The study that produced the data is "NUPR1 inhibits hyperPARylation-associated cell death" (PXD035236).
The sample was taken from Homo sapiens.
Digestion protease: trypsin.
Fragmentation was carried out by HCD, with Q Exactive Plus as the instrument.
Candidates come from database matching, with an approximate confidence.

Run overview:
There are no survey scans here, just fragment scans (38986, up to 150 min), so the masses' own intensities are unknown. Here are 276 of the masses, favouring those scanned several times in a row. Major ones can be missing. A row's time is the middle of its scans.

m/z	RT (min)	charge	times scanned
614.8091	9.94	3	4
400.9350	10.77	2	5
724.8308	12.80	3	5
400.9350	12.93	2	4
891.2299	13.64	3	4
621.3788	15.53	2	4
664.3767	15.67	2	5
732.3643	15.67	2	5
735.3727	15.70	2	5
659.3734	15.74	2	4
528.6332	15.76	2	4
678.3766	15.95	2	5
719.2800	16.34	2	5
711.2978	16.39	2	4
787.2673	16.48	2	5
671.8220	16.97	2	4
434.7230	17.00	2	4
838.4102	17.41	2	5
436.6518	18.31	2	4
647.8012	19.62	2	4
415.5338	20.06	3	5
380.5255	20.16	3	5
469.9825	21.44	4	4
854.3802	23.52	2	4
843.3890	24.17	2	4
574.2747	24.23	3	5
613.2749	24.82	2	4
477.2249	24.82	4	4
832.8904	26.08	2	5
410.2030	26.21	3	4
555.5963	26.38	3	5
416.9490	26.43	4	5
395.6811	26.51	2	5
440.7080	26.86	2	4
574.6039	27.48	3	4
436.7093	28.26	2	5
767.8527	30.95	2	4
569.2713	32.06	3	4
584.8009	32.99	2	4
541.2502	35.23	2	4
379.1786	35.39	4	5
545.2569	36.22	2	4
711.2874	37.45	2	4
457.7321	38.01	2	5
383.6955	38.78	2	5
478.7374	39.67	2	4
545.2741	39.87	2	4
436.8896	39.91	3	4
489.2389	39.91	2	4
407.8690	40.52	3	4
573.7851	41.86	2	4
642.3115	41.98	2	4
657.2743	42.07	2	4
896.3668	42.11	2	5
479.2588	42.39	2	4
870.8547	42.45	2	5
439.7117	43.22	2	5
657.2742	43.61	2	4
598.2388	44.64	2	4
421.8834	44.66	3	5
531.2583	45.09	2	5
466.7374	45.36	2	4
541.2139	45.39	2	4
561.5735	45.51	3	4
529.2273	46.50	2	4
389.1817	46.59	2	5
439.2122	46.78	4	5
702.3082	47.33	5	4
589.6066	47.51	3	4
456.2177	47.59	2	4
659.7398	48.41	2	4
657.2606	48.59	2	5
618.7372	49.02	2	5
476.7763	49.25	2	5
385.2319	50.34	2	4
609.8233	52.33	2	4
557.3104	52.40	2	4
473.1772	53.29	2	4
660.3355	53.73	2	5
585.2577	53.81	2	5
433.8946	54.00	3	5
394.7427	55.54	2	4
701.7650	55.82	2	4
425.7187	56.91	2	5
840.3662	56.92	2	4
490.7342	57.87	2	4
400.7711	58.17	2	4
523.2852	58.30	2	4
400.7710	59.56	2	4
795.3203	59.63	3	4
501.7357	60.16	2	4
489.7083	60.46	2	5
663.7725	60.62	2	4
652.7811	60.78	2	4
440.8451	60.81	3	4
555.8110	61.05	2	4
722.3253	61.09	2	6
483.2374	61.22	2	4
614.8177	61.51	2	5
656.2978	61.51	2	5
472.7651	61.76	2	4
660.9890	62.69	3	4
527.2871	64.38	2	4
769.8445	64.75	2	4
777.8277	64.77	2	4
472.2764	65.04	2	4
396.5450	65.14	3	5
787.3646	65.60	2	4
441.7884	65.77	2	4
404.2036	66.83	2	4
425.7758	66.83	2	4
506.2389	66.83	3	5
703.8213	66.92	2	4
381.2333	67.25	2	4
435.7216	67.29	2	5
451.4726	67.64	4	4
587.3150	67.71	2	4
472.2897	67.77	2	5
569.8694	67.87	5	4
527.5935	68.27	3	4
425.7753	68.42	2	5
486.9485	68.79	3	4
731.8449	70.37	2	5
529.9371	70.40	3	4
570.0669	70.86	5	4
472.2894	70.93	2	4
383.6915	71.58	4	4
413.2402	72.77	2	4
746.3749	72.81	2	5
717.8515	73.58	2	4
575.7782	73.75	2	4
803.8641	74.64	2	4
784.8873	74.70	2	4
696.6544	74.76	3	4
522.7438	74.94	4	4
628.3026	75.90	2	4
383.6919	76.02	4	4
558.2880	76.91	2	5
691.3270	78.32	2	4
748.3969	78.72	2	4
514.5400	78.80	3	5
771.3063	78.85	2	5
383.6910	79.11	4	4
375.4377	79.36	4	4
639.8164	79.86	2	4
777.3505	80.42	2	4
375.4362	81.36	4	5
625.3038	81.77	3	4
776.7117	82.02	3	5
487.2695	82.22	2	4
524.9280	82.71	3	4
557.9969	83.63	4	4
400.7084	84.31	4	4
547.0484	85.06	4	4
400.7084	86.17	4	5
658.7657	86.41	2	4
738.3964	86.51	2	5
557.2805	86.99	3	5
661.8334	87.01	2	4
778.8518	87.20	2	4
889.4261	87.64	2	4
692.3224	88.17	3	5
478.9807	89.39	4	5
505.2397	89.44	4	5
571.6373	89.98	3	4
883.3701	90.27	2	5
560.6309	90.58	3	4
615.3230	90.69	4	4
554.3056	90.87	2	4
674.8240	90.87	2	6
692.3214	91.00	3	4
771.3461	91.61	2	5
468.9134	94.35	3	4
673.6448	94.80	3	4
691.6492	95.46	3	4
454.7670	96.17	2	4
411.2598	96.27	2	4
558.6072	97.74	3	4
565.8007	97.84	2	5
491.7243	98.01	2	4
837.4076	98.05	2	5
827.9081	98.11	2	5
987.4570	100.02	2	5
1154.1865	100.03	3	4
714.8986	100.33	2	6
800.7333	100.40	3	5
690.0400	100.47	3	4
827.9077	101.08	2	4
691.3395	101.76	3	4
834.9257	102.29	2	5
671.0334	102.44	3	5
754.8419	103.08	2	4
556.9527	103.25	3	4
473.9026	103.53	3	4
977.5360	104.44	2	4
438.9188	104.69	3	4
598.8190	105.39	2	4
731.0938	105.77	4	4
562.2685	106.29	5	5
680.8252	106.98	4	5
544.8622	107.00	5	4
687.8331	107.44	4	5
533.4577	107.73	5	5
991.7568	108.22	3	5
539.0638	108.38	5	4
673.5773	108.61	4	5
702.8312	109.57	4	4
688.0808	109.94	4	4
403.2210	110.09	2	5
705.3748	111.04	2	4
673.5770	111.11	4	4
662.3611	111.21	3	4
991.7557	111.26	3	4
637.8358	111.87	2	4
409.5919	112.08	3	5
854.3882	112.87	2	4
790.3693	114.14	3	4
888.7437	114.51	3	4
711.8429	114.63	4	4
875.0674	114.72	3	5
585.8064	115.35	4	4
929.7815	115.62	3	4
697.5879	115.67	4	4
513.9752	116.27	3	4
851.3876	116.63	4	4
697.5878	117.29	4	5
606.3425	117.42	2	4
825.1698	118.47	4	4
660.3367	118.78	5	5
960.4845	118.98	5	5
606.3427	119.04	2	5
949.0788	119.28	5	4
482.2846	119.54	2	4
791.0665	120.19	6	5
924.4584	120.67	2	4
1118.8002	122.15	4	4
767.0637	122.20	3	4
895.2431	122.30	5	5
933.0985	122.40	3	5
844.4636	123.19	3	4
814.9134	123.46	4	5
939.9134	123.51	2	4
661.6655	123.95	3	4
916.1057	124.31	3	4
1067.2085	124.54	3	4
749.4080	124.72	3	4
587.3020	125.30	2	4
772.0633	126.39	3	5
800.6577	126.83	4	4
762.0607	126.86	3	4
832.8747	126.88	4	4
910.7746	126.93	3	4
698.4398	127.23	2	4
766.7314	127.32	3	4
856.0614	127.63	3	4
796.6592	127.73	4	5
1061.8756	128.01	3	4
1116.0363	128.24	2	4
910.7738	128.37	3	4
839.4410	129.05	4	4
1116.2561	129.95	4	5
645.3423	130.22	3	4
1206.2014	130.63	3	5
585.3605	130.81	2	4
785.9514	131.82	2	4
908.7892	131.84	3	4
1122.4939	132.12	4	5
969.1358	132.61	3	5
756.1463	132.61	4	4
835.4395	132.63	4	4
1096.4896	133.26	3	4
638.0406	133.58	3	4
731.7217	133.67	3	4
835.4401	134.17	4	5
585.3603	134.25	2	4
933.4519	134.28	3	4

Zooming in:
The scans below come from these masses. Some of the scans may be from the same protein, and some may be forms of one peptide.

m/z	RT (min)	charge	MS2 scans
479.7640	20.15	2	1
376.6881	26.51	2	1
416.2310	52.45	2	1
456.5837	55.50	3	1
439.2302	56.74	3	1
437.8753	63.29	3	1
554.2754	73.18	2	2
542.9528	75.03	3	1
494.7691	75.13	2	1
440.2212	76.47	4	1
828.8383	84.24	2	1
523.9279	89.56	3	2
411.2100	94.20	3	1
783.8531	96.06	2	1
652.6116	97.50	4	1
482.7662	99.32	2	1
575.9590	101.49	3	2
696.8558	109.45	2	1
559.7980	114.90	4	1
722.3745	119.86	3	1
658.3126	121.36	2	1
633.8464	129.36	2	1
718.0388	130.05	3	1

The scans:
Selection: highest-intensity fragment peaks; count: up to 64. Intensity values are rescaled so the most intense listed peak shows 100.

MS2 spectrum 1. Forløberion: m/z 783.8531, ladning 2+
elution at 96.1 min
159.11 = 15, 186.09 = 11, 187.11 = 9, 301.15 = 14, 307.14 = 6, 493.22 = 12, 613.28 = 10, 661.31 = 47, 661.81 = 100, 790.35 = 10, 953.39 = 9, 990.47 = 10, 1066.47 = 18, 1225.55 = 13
Matched peaks:
159.11  a2
301.15  b3
493.22  y3
953.39  y7
187.11  b2
307.14  y2
Putative peptide: SVNAELC[Carbamidomethyl]TQAWC[Carbamidomethyl]K, 99%
From: Cap-specific mRNA (nucleoside-2'-O-)-methyltransferase 2 (CMTR2, Q8IYT2)

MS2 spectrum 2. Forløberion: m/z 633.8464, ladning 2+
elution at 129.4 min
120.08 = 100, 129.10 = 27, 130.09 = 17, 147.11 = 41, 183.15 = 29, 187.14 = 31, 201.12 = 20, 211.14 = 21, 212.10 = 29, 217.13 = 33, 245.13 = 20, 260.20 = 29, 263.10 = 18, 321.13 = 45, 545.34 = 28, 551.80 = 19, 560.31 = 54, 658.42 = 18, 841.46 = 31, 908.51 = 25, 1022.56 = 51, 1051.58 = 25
Matched peaks:
120.08  imm. F
560.31  y9^2+
1022.56  y8
147.11  y1
217.13  a2
260.20  y2
212.10  PN internal
545.34  y4
129.10  y1-H2O
245.13  b2
551.80  y9-NH3^2+
658.42  y5
130.09  y1-NH3
Putative peptide: FPNSYIWVIK, 99%
From: Mitochondrial protein C2orf69 (C2orf69, Q8N8R5)

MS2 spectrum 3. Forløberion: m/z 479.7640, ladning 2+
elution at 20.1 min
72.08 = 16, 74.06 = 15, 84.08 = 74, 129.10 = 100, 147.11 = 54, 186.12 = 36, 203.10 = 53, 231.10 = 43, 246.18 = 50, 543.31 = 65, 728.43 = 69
Matched peaks:
129.10  y1-H2O
84.08  imm. K-NH3
728.43  y7
543.31  y5
147.11  y1
203.10  a2
246.18  y2
231.10  b2
186.12  GK internal
72.08  imm. V
74.06  a1
Putative peptide: TEGKPAEVK, 99%
From: Microtubule-associated protein 4 (MAP4, P27816)

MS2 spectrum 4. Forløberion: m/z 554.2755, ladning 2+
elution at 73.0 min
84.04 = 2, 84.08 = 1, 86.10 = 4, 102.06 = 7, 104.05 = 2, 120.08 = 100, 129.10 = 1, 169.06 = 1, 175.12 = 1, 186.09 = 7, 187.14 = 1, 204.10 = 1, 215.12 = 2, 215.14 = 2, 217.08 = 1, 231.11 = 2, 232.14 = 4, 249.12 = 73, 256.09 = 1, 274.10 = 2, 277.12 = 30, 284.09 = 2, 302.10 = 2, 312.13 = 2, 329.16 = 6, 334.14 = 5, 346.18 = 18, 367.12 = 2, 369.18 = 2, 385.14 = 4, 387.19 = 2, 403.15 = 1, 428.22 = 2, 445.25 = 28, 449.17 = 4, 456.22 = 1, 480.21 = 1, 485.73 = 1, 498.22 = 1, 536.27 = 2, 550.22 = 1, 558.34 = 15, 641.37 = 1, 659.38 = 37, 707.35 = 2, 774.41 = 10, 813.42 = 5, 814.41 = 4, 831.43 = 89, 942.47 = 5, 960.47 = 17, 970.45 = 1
Matched peaks:
120.08  imm. F
831.43  y8
249.12  a2
277.12  b2
960.47  y9
558.34  y5
102.06  imm. E
942.47  y9-H2O
813.42  y8-H2O
814.41  y8-NH3
274.10  DTG internal
84.04  imm. E-H2O
256.09  DTG-H2O internal
129.10  y1-H2O
550.22  b5
84.08  imm. K-NH3
217.08  DT internal
Putative peptide: FEDTGGPTRK, 55%; FEDGTGPTRK, 30%
From: PiggyBac transposable element-derived protein 5 (PGBD5, Q8N414), if the peptide is right

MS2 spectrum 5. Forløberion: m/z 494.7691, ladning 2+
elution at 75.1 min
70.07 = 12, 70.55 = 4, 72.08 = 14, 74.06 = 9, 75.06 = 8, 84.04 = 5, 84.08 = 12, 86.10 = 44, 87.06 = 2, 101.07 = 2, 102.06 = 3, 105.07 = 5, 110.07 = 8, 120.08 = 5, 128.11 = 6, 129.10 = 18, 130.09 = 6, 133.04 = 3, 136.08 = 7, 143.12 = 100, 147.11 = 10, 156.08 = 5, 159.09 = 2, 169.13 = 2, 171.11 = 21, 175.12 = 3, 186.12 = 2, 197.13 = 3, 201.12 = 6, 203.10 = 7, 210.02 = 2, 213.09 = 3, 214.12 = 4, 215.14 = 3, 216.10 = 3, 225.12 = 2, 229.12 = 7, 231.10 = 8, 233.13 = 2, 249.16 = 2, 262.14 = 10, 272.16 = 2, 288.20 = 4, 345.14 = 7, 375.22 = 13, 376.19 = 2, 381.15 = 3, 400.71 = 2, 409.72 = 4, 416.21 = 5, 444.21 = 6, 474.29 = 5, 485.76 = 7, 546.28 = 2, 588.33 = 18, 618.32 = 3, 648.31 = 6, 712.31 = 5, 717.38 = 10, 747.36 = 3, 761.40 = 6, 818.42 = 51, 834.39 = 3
Matched peaks:
143.12  a2
818.42  y7
86.10  imm. L/I
171.11  b2
129.10  y1-H2O
588.33  y5
72.08  imm. V
375.22  y3
84.08  imm. K-NH3
147.11  y1
262.14  y2
717.38  y6
74.06  imm. T
231.10  TE internal
485.76  parent-H2O^2+
229.12  LD internal
345.14  TEN internal
203.10  TE-CO internal
444.21  TENV internal
130.09  y1-NH3
201.12  LD-CO internal
84.04  imm. E-H2O
474.29  y4
409.72  y7^2+
214.12  NV internal
102.06  imm. E
197.13  IT-H2O internal
215.14  IT internal
213.09  TE-H2O internal
87.06  imm. N
272.16  b3
400.71  y7-H2O^2+
186.12  NV-CO internal
Putative peptide: GITENVLDK, 99%
From: N-acetyltaurine hydrolase (PTER, Q96BW5)

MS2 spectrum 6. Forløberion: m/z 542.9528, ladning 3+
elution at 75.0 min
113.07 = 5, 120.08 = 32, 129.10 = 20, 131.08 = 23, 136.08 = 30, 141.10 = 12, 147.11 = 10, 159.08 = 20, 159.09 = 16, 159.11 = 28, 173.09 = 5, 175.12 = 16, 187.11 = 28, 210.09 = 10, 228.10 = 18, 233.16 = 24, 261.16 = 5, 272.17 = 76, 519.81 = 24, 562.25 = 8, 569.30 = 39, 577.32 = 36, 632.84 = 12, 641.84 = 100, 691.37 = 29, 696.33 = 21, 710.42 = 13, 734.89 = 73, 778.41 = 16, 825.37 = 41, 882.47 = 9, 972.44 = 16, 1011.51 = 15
Matched peaks:
641.84  y11^2+
272.17  y2
734.89  y13^2+
577.32  y10^2+
691.37  y12^2+
159.11  SV-CO internal
187.11  SV internal
519.81  y9^2+
131.08  a2
159.08  b2
228.10  b3-H2O
175.12  y1
778.41  y14^2+
710.42  y6
632.84  y11-H2O^2+
173.09  TA internal
Putative peptide: ASSVEDTARPLVEPR, 99%
From: Uncharacterized protein KIAA1671 (KIAA1671, Q9BY89)

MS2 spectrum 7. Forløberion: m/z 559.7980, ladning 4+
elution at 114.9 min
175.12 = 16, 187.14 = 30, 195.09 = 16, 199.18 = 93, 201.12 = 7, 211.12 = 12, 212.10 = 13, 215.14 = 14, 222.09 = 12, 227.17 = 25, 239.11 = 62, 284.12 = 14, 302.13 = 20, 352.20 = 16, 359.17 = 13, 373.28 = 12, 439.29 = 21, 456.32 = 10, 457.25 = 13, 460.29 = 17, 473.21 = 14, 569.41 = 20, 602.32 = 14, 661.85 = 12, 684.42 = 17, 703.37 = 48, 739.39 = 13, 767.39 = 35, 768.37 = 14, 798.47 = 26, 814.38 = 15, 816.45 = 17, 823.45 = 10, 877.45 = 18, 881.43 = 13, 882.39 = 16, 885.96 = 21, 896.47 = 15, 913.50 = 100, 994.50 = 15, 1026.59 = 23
Matched peaks:
913.50  y8
703.37  y6
1026.59  y9
816.45  y7
352.20  y6^2+
896.47  y8-NH3
457.25  y8^2+
661.85  b11^2+
Putative peptide: GNNAFRVYRMLPLSERPSK at M+1, 30%

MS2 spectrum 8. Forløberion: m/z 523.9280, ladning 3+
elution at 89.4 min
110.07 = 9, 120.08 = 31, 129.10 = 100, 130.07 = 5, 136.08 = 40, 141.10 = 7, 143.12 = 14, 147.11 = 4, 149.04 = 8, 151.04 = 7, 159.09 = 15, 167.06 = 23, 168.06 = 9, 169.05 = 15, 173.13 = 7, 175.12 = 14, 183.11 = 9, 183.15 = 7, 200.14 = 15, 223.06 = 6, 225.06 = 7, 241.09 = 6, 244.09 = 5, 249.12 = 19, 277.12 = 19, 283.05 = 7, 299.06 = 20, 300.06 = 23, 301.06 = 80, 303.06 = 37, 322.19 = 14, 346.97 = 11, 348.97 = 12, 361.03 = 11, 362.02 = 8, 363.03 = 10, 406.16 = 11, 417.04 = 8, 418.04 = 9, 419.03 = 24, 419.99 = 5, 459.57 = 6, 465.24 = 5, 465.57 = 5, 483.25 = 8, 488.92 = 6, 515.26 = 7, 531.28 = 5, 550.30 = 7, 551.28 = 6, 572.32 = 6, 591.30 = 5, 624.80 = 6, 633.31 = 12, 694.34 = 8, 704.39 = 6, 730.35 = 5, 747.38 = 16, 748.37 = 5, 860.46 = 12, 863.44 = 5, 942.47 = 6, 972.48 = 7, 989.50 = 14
Matched peaks: nothing assigned
Putative peptide: not identified

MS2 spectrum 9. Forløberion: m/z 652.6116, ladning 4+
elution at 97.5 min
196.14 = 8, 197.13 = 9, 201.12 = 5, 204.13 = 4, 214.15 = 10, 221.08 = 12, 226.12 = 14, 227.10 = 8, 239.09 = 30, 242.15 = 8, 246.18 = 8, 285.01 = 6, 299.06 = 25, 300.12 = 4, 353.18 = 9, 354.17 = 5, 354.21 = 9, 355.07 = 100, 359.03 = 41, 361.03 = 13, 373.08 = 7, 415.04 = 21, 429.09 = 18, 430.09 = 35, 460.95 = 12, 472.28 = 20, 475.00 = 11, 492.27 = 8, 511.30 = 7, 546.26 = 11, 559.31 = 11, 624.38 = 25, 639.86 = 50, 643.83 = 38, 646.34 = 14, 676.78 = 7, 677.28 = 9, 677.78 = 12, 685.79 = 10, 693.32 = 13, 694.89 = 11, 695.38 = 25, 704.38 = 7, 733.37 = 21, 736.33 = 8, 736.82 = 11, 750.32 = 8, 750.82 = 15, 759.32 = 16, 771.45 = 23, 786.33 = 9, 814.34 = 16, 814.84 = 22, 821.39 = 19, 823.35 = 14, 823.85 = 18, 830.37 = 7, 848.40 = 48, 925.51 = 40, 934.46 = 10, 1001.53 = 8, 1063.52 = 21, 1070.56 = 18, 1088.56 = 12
Matched peaks:
639.86  y14^2+
925.51  y11
695.38  y15-NH3^2+
624.38  b6
771.45  b7
1070.56  b10-H2O
226.12  PGA internal
1088.56  b10
694.89  y15-H2O^2+
354.21  PQK internal
492.27  b9-H2O^2+
1001.53  b9
511.30  b5
204.13  y2
Putative peptide: RPVSAIFTESIQPQKPGPGAAATVGK, 90%
From: Uncharacterized protein KIAA1671 (KIAA1671, Q9BY89)

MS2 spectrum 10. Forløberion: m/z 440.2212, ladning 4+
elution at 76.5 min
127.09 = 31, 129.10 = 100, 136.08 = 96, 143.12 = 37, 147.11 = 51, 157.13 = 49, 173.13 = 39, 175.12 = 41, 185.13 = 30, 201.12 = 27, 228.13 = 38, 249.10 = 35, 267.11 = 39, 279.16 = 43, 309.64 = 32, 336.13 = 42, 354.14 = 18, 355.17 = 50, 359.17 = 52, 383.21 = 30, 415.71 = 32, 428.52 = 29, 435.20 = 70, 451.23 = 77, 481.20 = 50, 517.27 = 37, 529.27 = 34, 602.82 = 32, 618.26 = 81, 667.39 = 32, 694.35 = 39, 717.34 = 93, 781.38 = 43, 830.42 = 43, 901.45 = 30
Matched peaks:
129.10  y1-H2O
717.34  y6
618.26  y5
451.23  y8^2+
435.20  b4-H2O
359.17  y6^2+
147.11  y1
481.20  y4
157.13  AI-CO internal
830.42  y7
336.13  b3-H2O
267.11  b2
694.35  y13-NH3^2+
228.13  GVA internal
249.10  b2-H2O
529.27  y10^2+
415.71  y7^2+
309.64  y5^2+
185.13  AI internal
901.45  y8
354.14  b3
Putative peptide: EHSVFTGVAIVHC[Carbamidomethyl]SSK, 99%
From: Probable bifunctional dTTP/UTP pyrophosphatase/methyltransferase protein (ASMTL, O95671)

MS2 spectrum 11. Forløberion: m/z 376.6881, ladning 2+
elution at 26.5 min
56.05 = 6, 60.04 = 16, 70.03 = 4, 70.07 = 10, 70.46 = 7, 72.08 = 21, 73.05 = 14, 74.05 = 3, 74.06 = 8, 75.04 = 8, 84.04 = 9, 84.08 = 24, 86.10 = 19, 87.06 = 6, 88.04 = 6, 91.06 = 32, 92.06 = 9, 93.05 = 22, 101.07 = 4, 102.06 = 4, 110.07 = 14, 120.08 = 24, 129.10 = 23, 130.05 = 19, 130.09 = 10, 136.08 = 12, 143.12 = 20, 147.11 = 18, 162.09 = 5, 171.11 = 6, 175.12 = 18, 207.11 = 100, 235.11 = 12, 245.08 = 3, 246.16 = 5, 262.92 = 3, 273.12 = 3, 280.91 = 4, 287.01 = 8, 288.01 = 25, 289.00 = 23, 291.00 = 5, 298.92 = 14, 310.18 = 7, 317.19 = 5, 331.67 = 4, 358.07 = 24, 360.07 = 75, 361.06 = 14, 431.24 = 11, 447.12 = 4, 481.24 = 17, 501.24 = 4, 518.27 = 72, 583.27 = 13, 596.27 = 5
Matched peaks:
207.11  a2
518.27  y5
120.08  imm. F
175.12  y1
60.04  a1
235.11  b2
431.24  y4
87.06  imm. N
317.19  y3
246.16  y2
501.24  y5-NH3
273.12  SNA internal
Putative peptide: SFSNAAR, 99%
From: Nuclear pore complex protein Nup155 (NUP155, O75694)

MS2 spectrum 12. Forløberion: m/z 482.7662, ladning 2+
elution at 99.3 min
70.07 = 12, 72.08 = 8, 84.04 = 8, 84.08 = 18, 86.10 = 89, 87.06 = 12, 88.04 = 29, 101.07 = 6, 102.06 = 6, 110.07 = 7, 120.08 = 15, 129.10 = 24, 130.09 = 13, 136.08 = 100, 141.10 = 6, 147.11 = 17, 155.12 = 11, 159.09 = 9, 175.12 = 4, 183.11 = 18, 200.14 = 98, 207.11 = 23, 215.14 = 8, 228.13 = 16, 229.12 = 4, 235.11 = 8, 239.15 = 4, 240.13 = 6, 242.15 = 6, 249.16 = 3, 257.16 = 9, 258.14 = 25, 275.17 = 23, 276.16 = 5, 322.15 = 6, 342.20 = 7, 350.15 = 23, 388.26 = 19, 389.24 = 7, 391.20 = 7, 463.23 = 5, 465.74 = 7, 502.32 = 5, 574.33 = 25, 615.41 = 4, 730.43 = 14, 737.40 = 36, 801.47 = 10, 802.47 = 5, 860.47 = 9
Matched peaks:
136.08  imm. Y
200.14  a2
86.10  imm. L/I
737.40  y5
258.14  y2-NH3
574.33  y4
129.10  y1-H2O
275.17  y2
350.15  YW internal
388.26  y3
84.08  imm. K-NH3
147.11  y1
228.13  b2
130.09  y1-NH3
87.06  a1
257.16  y2-H2O
159.09  imm. W
84.04  imm. Q-NH3
391.20  b3
101.07  imm. Q
322.15  YW-CO internal
242.15  IQ internal
463.23  LYW internal
Putative peptide: NLYWIQK, 99%
From: N-acetyltaurine hydrolase (PTER, Q96BW5)

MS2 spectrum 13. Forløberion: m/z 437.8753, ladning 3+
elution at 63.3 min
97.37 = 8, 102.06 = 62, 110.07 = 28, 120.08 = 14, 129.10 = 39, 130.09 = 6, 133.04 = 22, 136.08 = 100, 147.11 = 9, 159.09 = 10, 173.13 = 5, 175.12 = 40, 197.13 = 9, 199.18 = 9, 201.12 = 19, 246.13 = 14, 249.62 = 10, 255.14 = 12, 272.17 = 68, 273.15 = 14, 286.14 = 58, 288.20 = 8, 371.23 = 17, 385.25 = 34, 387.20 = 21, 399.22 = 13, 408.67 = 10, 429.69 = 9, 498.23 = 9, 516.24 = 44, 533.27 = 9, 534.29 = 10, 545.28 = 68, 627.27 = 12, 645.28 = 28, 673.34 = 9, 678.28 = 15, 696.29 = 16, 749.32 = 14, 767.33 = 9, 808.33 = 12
Matched peaks:
545.28  y4
272.17  y2
102.06  a1
286.14  LDG internal
175.12  y1
385.25  y3
110.07  imm. H
133.04  imm. C(cam)
201.12  SL internal
696.29  b7
678.28  b7-H2O
749.32  b8-H2O
273.15  y4^2+
255.14  y2-NH3
767.33  b8
673.34  y6
173.13  SL-CO internal
Putative peptide: EGHSLDGAC[Carbamidomethyl]IPR, 99%
From: Uncharacterized protein KIAA1671 (KIAA1671, Q9BY89)

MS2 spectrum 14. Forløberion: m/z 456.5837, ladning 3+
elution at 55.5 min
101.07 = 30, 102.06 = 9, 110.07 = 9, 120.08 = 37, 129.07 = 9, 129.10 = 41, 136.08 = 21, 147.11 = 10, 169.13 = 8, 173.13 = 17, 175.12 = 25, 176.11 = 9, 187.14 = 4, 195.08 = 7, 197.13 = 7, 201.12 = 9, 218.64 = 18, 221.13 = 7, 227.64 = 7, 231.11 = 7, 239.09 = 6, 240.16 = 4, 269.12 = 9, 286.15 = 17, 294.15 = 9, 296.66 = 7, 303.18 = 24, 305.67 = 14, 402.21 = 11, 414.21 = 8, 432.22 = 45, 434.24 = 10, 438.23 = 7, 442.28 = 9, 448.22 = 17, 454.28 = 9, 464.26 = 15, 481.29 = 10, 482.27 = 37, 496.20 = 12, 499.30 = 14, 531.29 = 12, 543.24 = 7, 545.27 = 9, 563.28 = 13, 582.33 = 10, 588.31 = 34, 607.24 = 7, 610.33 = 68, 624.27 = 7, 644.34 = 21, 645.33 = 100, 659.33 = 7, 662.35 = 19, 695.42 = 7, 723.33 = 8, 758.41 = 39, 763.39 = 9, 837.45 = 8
Matched peaks:
645.33  y6
610.33  b5
432.22  y3
758.41  y7
482.27  b4
588.31  y5
101.07  imm. Q
175.12  y1
303.18  y2
286.15  b2
464.26  b4-H2O
305.67  b5^2+
531.29  y4
582.33  a5
481.29  RPVQ internal
454.28  a4
269.12  b2-NH3
102.06  a1
169.13  PV-CO internal
837.45  b8
414.21  y3-H2O
296.66  b5-H2O^2+
197.13  PV internal
Putative peptide: ERPVQLGGVEQR, 99%
From: Uncharacterized protein KIAA1671 (KIAA1671, Q9BY89)
Further peaks fit a co-eluting peptide: FTVETASR, 2+, precursor 455.73. Ions: y4 434.24, y5 563.28, y6 662.35, y7 763.39

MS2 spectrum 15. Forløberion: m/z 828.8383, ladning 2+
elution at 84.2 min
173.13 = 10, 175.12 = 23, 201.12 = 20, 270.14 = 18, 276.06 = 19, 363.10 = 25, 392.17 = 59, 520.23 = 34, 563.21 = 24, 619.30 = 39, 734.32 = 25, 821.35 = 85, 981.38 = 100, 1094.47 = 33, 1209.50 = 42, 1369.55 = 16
Matched peaks:
981.38  y8
821.35  y7
392.17  y3
1209.50  y10
619.30  y5
520.23  y4
1094.47  y9
734.32  y6
363.10  SC[Carbamidomethyl]D internal
563.21  b5
175.12  y1
201.12  b2
276.06  C[Carbamidomethyl]D internal
270.14  b3-H2O
173.13  a2
Putative peptide: LSSC[Carbamidomethyl]DLC[Carbamidomethyl]SDVQGC[Carbamidomethyl]R, 99%
From: CD109 antigen (CD109, Q6YHK3)

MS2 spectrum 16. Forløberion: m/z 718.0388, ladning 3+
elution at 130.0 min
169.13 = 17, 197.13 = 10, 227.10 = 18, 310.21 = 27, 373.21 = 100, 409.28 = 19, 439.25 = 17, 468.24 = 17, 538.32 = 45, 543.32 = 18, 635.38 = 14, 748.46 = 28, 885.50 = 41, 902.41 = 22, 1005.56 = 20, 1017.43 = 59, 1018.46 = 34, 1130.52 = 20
Matched peaks: nothing assigned
Putative peptide: no confident match

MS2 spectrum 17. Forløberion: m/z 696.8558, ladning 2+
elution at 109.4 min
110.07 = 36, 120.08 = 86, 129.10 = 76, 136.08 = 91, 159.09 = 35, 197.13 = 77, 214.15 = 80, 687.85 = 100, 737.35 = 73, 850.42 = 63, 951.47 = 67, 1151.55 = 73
Matched peaks:
687.85  parent-H2O^2+
214.15  a2
129.10  y1-H2O
737.35  y7
1151.55  y11
951.47  y9
850.42  y8
Putative peptide: QLAETLETAMGTK, 90%
From: Uncharacterized protein KIAA1671 (KIAA1671, Q9BY89)

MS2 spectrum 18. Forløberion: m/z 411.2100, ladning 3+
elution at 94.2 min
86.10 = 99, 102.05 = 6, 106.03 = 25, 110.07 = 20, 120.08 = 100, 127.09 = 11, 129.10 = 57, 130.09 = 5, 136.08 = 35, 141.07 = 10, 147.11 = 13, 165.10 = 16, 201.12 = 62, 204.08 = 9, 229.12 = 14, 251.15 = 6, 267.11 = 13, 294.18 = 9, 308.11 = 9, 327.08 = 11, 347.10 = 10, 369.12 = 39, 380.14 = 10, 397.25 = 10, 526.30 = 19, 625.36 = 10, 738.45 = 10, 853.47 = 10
Matched peaks:
120.08  imm. F
86.10  imm. L/I
201.12  DL-CO internal
129.10  y1-H2O
110.07  imm. H
526.30  y4
229.12  DL internal
147.11  y1
267.11  EH internal
397.25  y3
625.36  y5
853.47  y7
347.10  C[Carbamidomethyl]AD internal
738.45  y6
308.11  b2
102.05  imm. E
251.15  HL internal
130.09  y1-NH3
Putative peptide: FC[Carbamidomethyl]ADLVEHLK, 99%
From: Phosphoribosyltransferase domain-containing protein 1 (PRTFDC1, Q9NRG1)

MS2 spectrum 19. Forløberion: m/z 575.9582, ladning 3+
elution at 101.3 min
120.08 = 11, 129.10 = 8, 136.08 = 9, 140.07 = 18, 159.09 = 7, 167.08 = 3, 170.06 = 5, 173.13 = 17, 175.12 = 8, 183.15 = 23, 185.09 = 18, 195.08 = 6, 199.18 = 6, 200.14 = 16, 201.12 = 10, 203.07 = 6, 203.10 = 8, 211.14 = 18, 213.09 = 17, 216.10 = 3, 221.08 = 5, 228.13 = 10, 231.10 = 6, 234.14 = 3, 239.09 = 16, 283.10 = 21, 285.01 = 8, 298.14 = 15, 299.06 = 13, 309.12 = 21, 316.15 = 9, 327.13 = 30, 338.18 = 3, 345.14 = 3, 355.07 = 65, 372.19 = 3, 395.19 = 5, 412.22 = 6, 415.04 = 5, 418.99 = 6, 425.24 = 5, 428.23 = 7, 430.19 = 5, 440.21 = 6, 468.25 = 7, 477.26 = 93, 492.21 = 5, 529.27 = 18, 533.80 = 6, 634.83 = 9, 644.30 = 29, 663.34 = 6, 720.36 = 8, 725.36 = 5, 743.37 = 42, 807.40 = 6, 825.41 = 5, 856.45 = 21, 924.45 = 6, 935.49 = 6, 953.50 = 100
Matched peaks:
953.50  y9
477.26  y9^2+
743.37  y7
856.45  y8
120.08  imm. F
175.12  y1
159.09  imm. W
468.25  y9-H2O^2+
935.49  y9-H2O
440.21  PSAPS internal
725.36  y7-H2O
372.19  y7^2+
Putative peptide: SSPPFWAPLPSAPSER, 55%; SSPPFWALPPSAPSER, 5%

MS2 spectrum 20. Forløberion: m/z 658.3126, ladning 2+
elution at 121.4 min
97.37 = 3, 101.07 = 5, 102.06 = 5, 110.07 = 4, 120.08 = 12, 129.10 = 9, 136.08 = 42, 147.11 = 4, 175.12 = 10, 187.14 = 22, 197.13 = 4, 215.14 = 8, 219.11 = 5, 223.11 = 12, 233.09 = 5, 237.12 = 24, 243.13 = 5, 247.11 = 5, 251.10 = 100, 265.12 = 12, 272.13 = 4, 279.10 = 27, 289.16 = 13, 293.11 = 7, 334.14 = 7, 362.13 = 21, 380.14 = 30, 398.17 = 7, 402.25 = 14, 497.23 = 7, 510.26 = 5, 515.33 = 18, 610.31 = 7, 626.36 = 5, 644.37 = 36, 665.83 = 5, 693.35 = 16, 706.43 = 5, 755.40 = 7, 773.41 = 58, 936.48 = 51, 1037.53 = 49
Matched peaks:
251.10  a2
773.41  y6
936.48  y7
1037.53  y8
136.08  imm. Y
644.37  y5
380.14  b3
279.10  b2
237.12  YT-CO internal
362.13  b3-H2O
515.33  y4
402.25  y3
289.16  y2
265.12  YT internal
175.12  y1
215.14  EL-CO internal
755.40  y6-H2O
293.11  YE internal
510.26  y8-H2O^2+
247.11  YT-H2O internal
243.13  EL internal
102.06  imm. E
626.36  y5-H2O
272.13  y2-NH3
Putative peptide: DYTYEELLNR, 99%
From: Eukaryotic translation initiation factor 2 subunit 2 (EIF2S2, P20042)

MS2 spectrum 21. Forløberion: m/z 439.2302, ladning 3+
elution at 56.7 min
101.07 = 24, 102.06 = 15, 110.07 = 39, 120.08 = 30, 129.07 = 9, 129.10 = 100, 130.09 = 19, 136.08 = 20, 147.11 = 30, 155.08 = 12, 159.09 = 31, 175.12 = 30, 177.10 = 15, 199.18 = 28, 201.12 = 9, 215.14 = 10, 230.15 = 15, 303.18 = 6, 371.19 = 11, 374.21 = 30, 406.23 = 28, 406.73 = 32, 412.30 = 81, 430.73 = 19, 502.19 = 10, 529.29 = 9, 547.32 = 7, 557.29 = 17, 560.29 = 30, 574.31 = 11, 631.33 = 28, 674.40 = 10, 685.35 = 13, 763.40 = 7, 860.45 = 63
Matched peaks:
159.09  imm. W
560.29  y4
374.21  y3
175.12  y1
631.33  y5
101.07  imm. Q
557.29  b5
102.06  imm. E
685.35  b6
303.18  y2
Putative peptide: KAEEVQAWAQR, 99%
From: Small ribosomal subunit protein mS26 (MRPS26, Q9BYN8)

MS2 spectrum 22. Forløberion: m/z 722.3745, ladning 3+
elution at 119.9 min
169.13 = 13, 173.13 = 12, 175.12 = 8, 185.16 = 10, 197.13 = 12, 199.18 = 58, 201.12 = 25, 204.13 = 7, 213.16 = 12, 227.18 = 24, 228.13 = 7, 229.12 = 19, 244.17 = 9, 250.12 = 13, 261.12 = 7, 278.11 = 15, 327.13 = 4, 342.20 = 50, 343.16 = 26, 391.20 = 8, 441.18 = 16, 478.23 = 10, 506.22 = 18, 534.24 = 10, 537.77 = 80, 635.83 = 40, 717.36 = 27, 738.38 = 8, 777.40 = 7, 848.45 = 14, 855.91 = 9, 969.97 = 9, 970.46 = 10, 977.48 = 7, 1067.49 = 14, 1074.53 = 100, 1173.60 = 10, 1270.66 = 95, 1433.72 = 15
Matched peaks:
1074.53  y9
1270.66  y11
537.77  y9^2+
199.18  a2
342.20  b3
635.83  y11^2+
717.36  y12^2+
343.16  DIN internal
201.12  LS internal
227.18  b2
229.12  ID internal
506.22  DINY internal
441.18  NYY internal
278.11  NY internal
1433.72  y12
848.45  y7
169.13  PV-CO internal
250.12  NY-CO internal
197.13  PV internal
173.13  LS-CO internal
1173.60  y10
969.97  y16^2+
855.91  y14^2+
175.12  y1
391.20  INY internal
977.48  y8
261.12  YP internal
228.13  IN internal
777.40  y6
327.13  YY internal
Putative peptide: IIDINYYPVPEAC[Carbamidomethyl]LSNKR, 99%
From: Ribonucleoside-diphosphate reductase large subunit (RRM1, P23921)

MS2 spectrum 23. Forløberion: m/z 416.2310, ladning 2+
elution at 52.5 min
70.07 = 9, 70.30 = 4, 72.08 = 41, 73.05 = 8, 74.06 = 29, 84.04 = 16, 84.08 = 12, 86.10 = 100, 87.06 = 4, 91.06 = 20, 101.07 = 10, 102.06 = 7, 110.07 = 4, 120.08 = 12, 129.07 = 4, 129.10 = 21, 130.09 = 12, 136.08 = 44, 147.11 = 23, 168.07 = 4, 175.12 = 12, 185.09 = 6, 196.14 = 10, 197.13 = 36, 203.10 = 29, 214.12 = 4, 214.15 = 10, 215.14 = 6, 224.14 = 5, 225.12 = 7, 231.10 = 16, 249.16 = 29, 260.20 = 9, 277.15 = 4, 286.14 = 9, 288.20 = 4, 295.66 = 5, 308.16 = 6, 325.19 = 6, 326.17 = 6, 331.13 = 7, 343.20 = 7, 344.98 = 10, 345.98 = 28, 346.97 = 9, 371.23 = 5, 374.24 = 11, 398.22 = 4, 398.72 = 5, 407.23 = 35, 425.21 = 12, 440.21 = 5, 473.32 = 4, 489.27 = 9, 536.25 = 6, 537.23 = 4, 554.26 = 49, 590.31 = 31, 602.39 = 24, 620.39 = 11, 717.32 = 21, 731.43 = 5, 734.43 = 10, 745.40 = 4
Matched peaks:
86.10  imm. L/I
554.26  b5-H2O
407.23  parent-H2O^2+
590.31  y5
74.06  imm. T
147.11  y1
129.10  y1-H2O
84.04  imm. Q-NH3
130.09  y1-NH3
84.08  imm. K-NH3
374.24  y3
214.15  a2
101.07  a1
260.20  y2
489.27  y4
225.12  b2-NH3
343.20  b3
331.13  TDN internal
326.17  b3-NH3
325.19  b3-H2O
440.21  b4-H2O
224.14  b2-H2O
295.66  y5^2+
87.06  imm. N
Putative peptide: QLTDNLK, 99%
From: CD109 antigen (CD109, Q6YHK3)

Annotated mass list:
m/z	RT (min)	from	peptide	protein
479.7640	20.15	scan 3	TEGKPAEVK	MAP4
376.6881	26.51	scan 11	SFSNAAR	NUP155
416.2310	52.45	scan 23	QLTDNLK	CD109
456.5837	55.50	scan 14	ERPVQLGGVEQR	KIAA1671
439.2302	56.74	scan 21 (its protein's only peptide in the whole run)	KAEEVQAWAQR	MRPS26 (rests on one peptide)
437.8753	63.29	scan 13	EGHSLDGAC[Carbamidomethyl]IPR	KIAA1671
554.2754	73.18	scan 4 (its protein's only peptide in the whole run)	FEDTGGPTRK (uncertain)	PGBD5, if the peptide is right (rests on one peptide)
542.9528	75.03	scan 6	ASSVEDTARPLVEPR	KIAA1671
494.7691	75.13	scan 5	GITENVLDK	PTER
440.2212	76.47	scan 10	EHSVFTGVAIVHC[Carbamidomethyl]SSK	ASMTL
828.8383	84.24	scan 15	LSSC[Carbamidomethyl]DLC[Carbamidomethyl]SDVQGC[Carbamidomethyl]R	CD109
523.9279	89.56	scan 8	unlabelled	-
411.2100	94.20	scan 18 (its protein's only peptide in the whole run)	FC[Carbamidomethyl]ADLVEHLK	PRTFDC1 (rests on one peptide)
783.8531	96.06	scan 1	SVNAELC[Carbamidomethyl]TQAWC[Carbamidomethyl]K	CMTR2
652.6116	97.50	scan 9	RPVSAIFTESIQPQKPGPGAAATVGK	KIAA1671
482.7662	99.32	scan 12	NLYWIQK	PTER
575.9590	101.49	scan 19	SSPPFWAPLPSAPSER (uncertain)	-
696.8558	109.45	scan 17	QLAETLETAMGTK	KIAA1671
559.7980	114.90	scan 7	GNNAFRVYRMLPLSERPSK at M+1 (only a guess)	-
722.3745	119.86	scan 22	IIDINYYPVPEAC[Carbamidomethyl]LSNKR	RRM1
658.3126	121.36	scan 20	DYTYEELLNR	EIF2S2
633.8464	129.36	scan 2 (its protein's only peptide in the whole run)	FPNSYIWVIK	C2orf69 (rests on one peptide)
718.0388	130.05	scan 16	unlabelled	-

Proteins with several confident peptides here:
- Scans 5 and 12: 2 peptides of N-acetyltaurine hydrolase (PTER, Q96BW5). These scans cover residues 56-62 and 328-336 of its 349 residues.
- Scans 6, 9, 13, 14 and 17: 5 peptides of Uncharacterized protein KIAA1671 (KIAA1671, Q9BY89). These scans cover residues 221-235, 241-266, 546-557, 1235-1246 and 1279-1291 of its 1806 residues.
- Scans 15 and 23: 2 peptides of CD109 antigen (CD109, Q6YHK3). These scans cover residues 944-950 and 1401-1414 of its 1445 residues.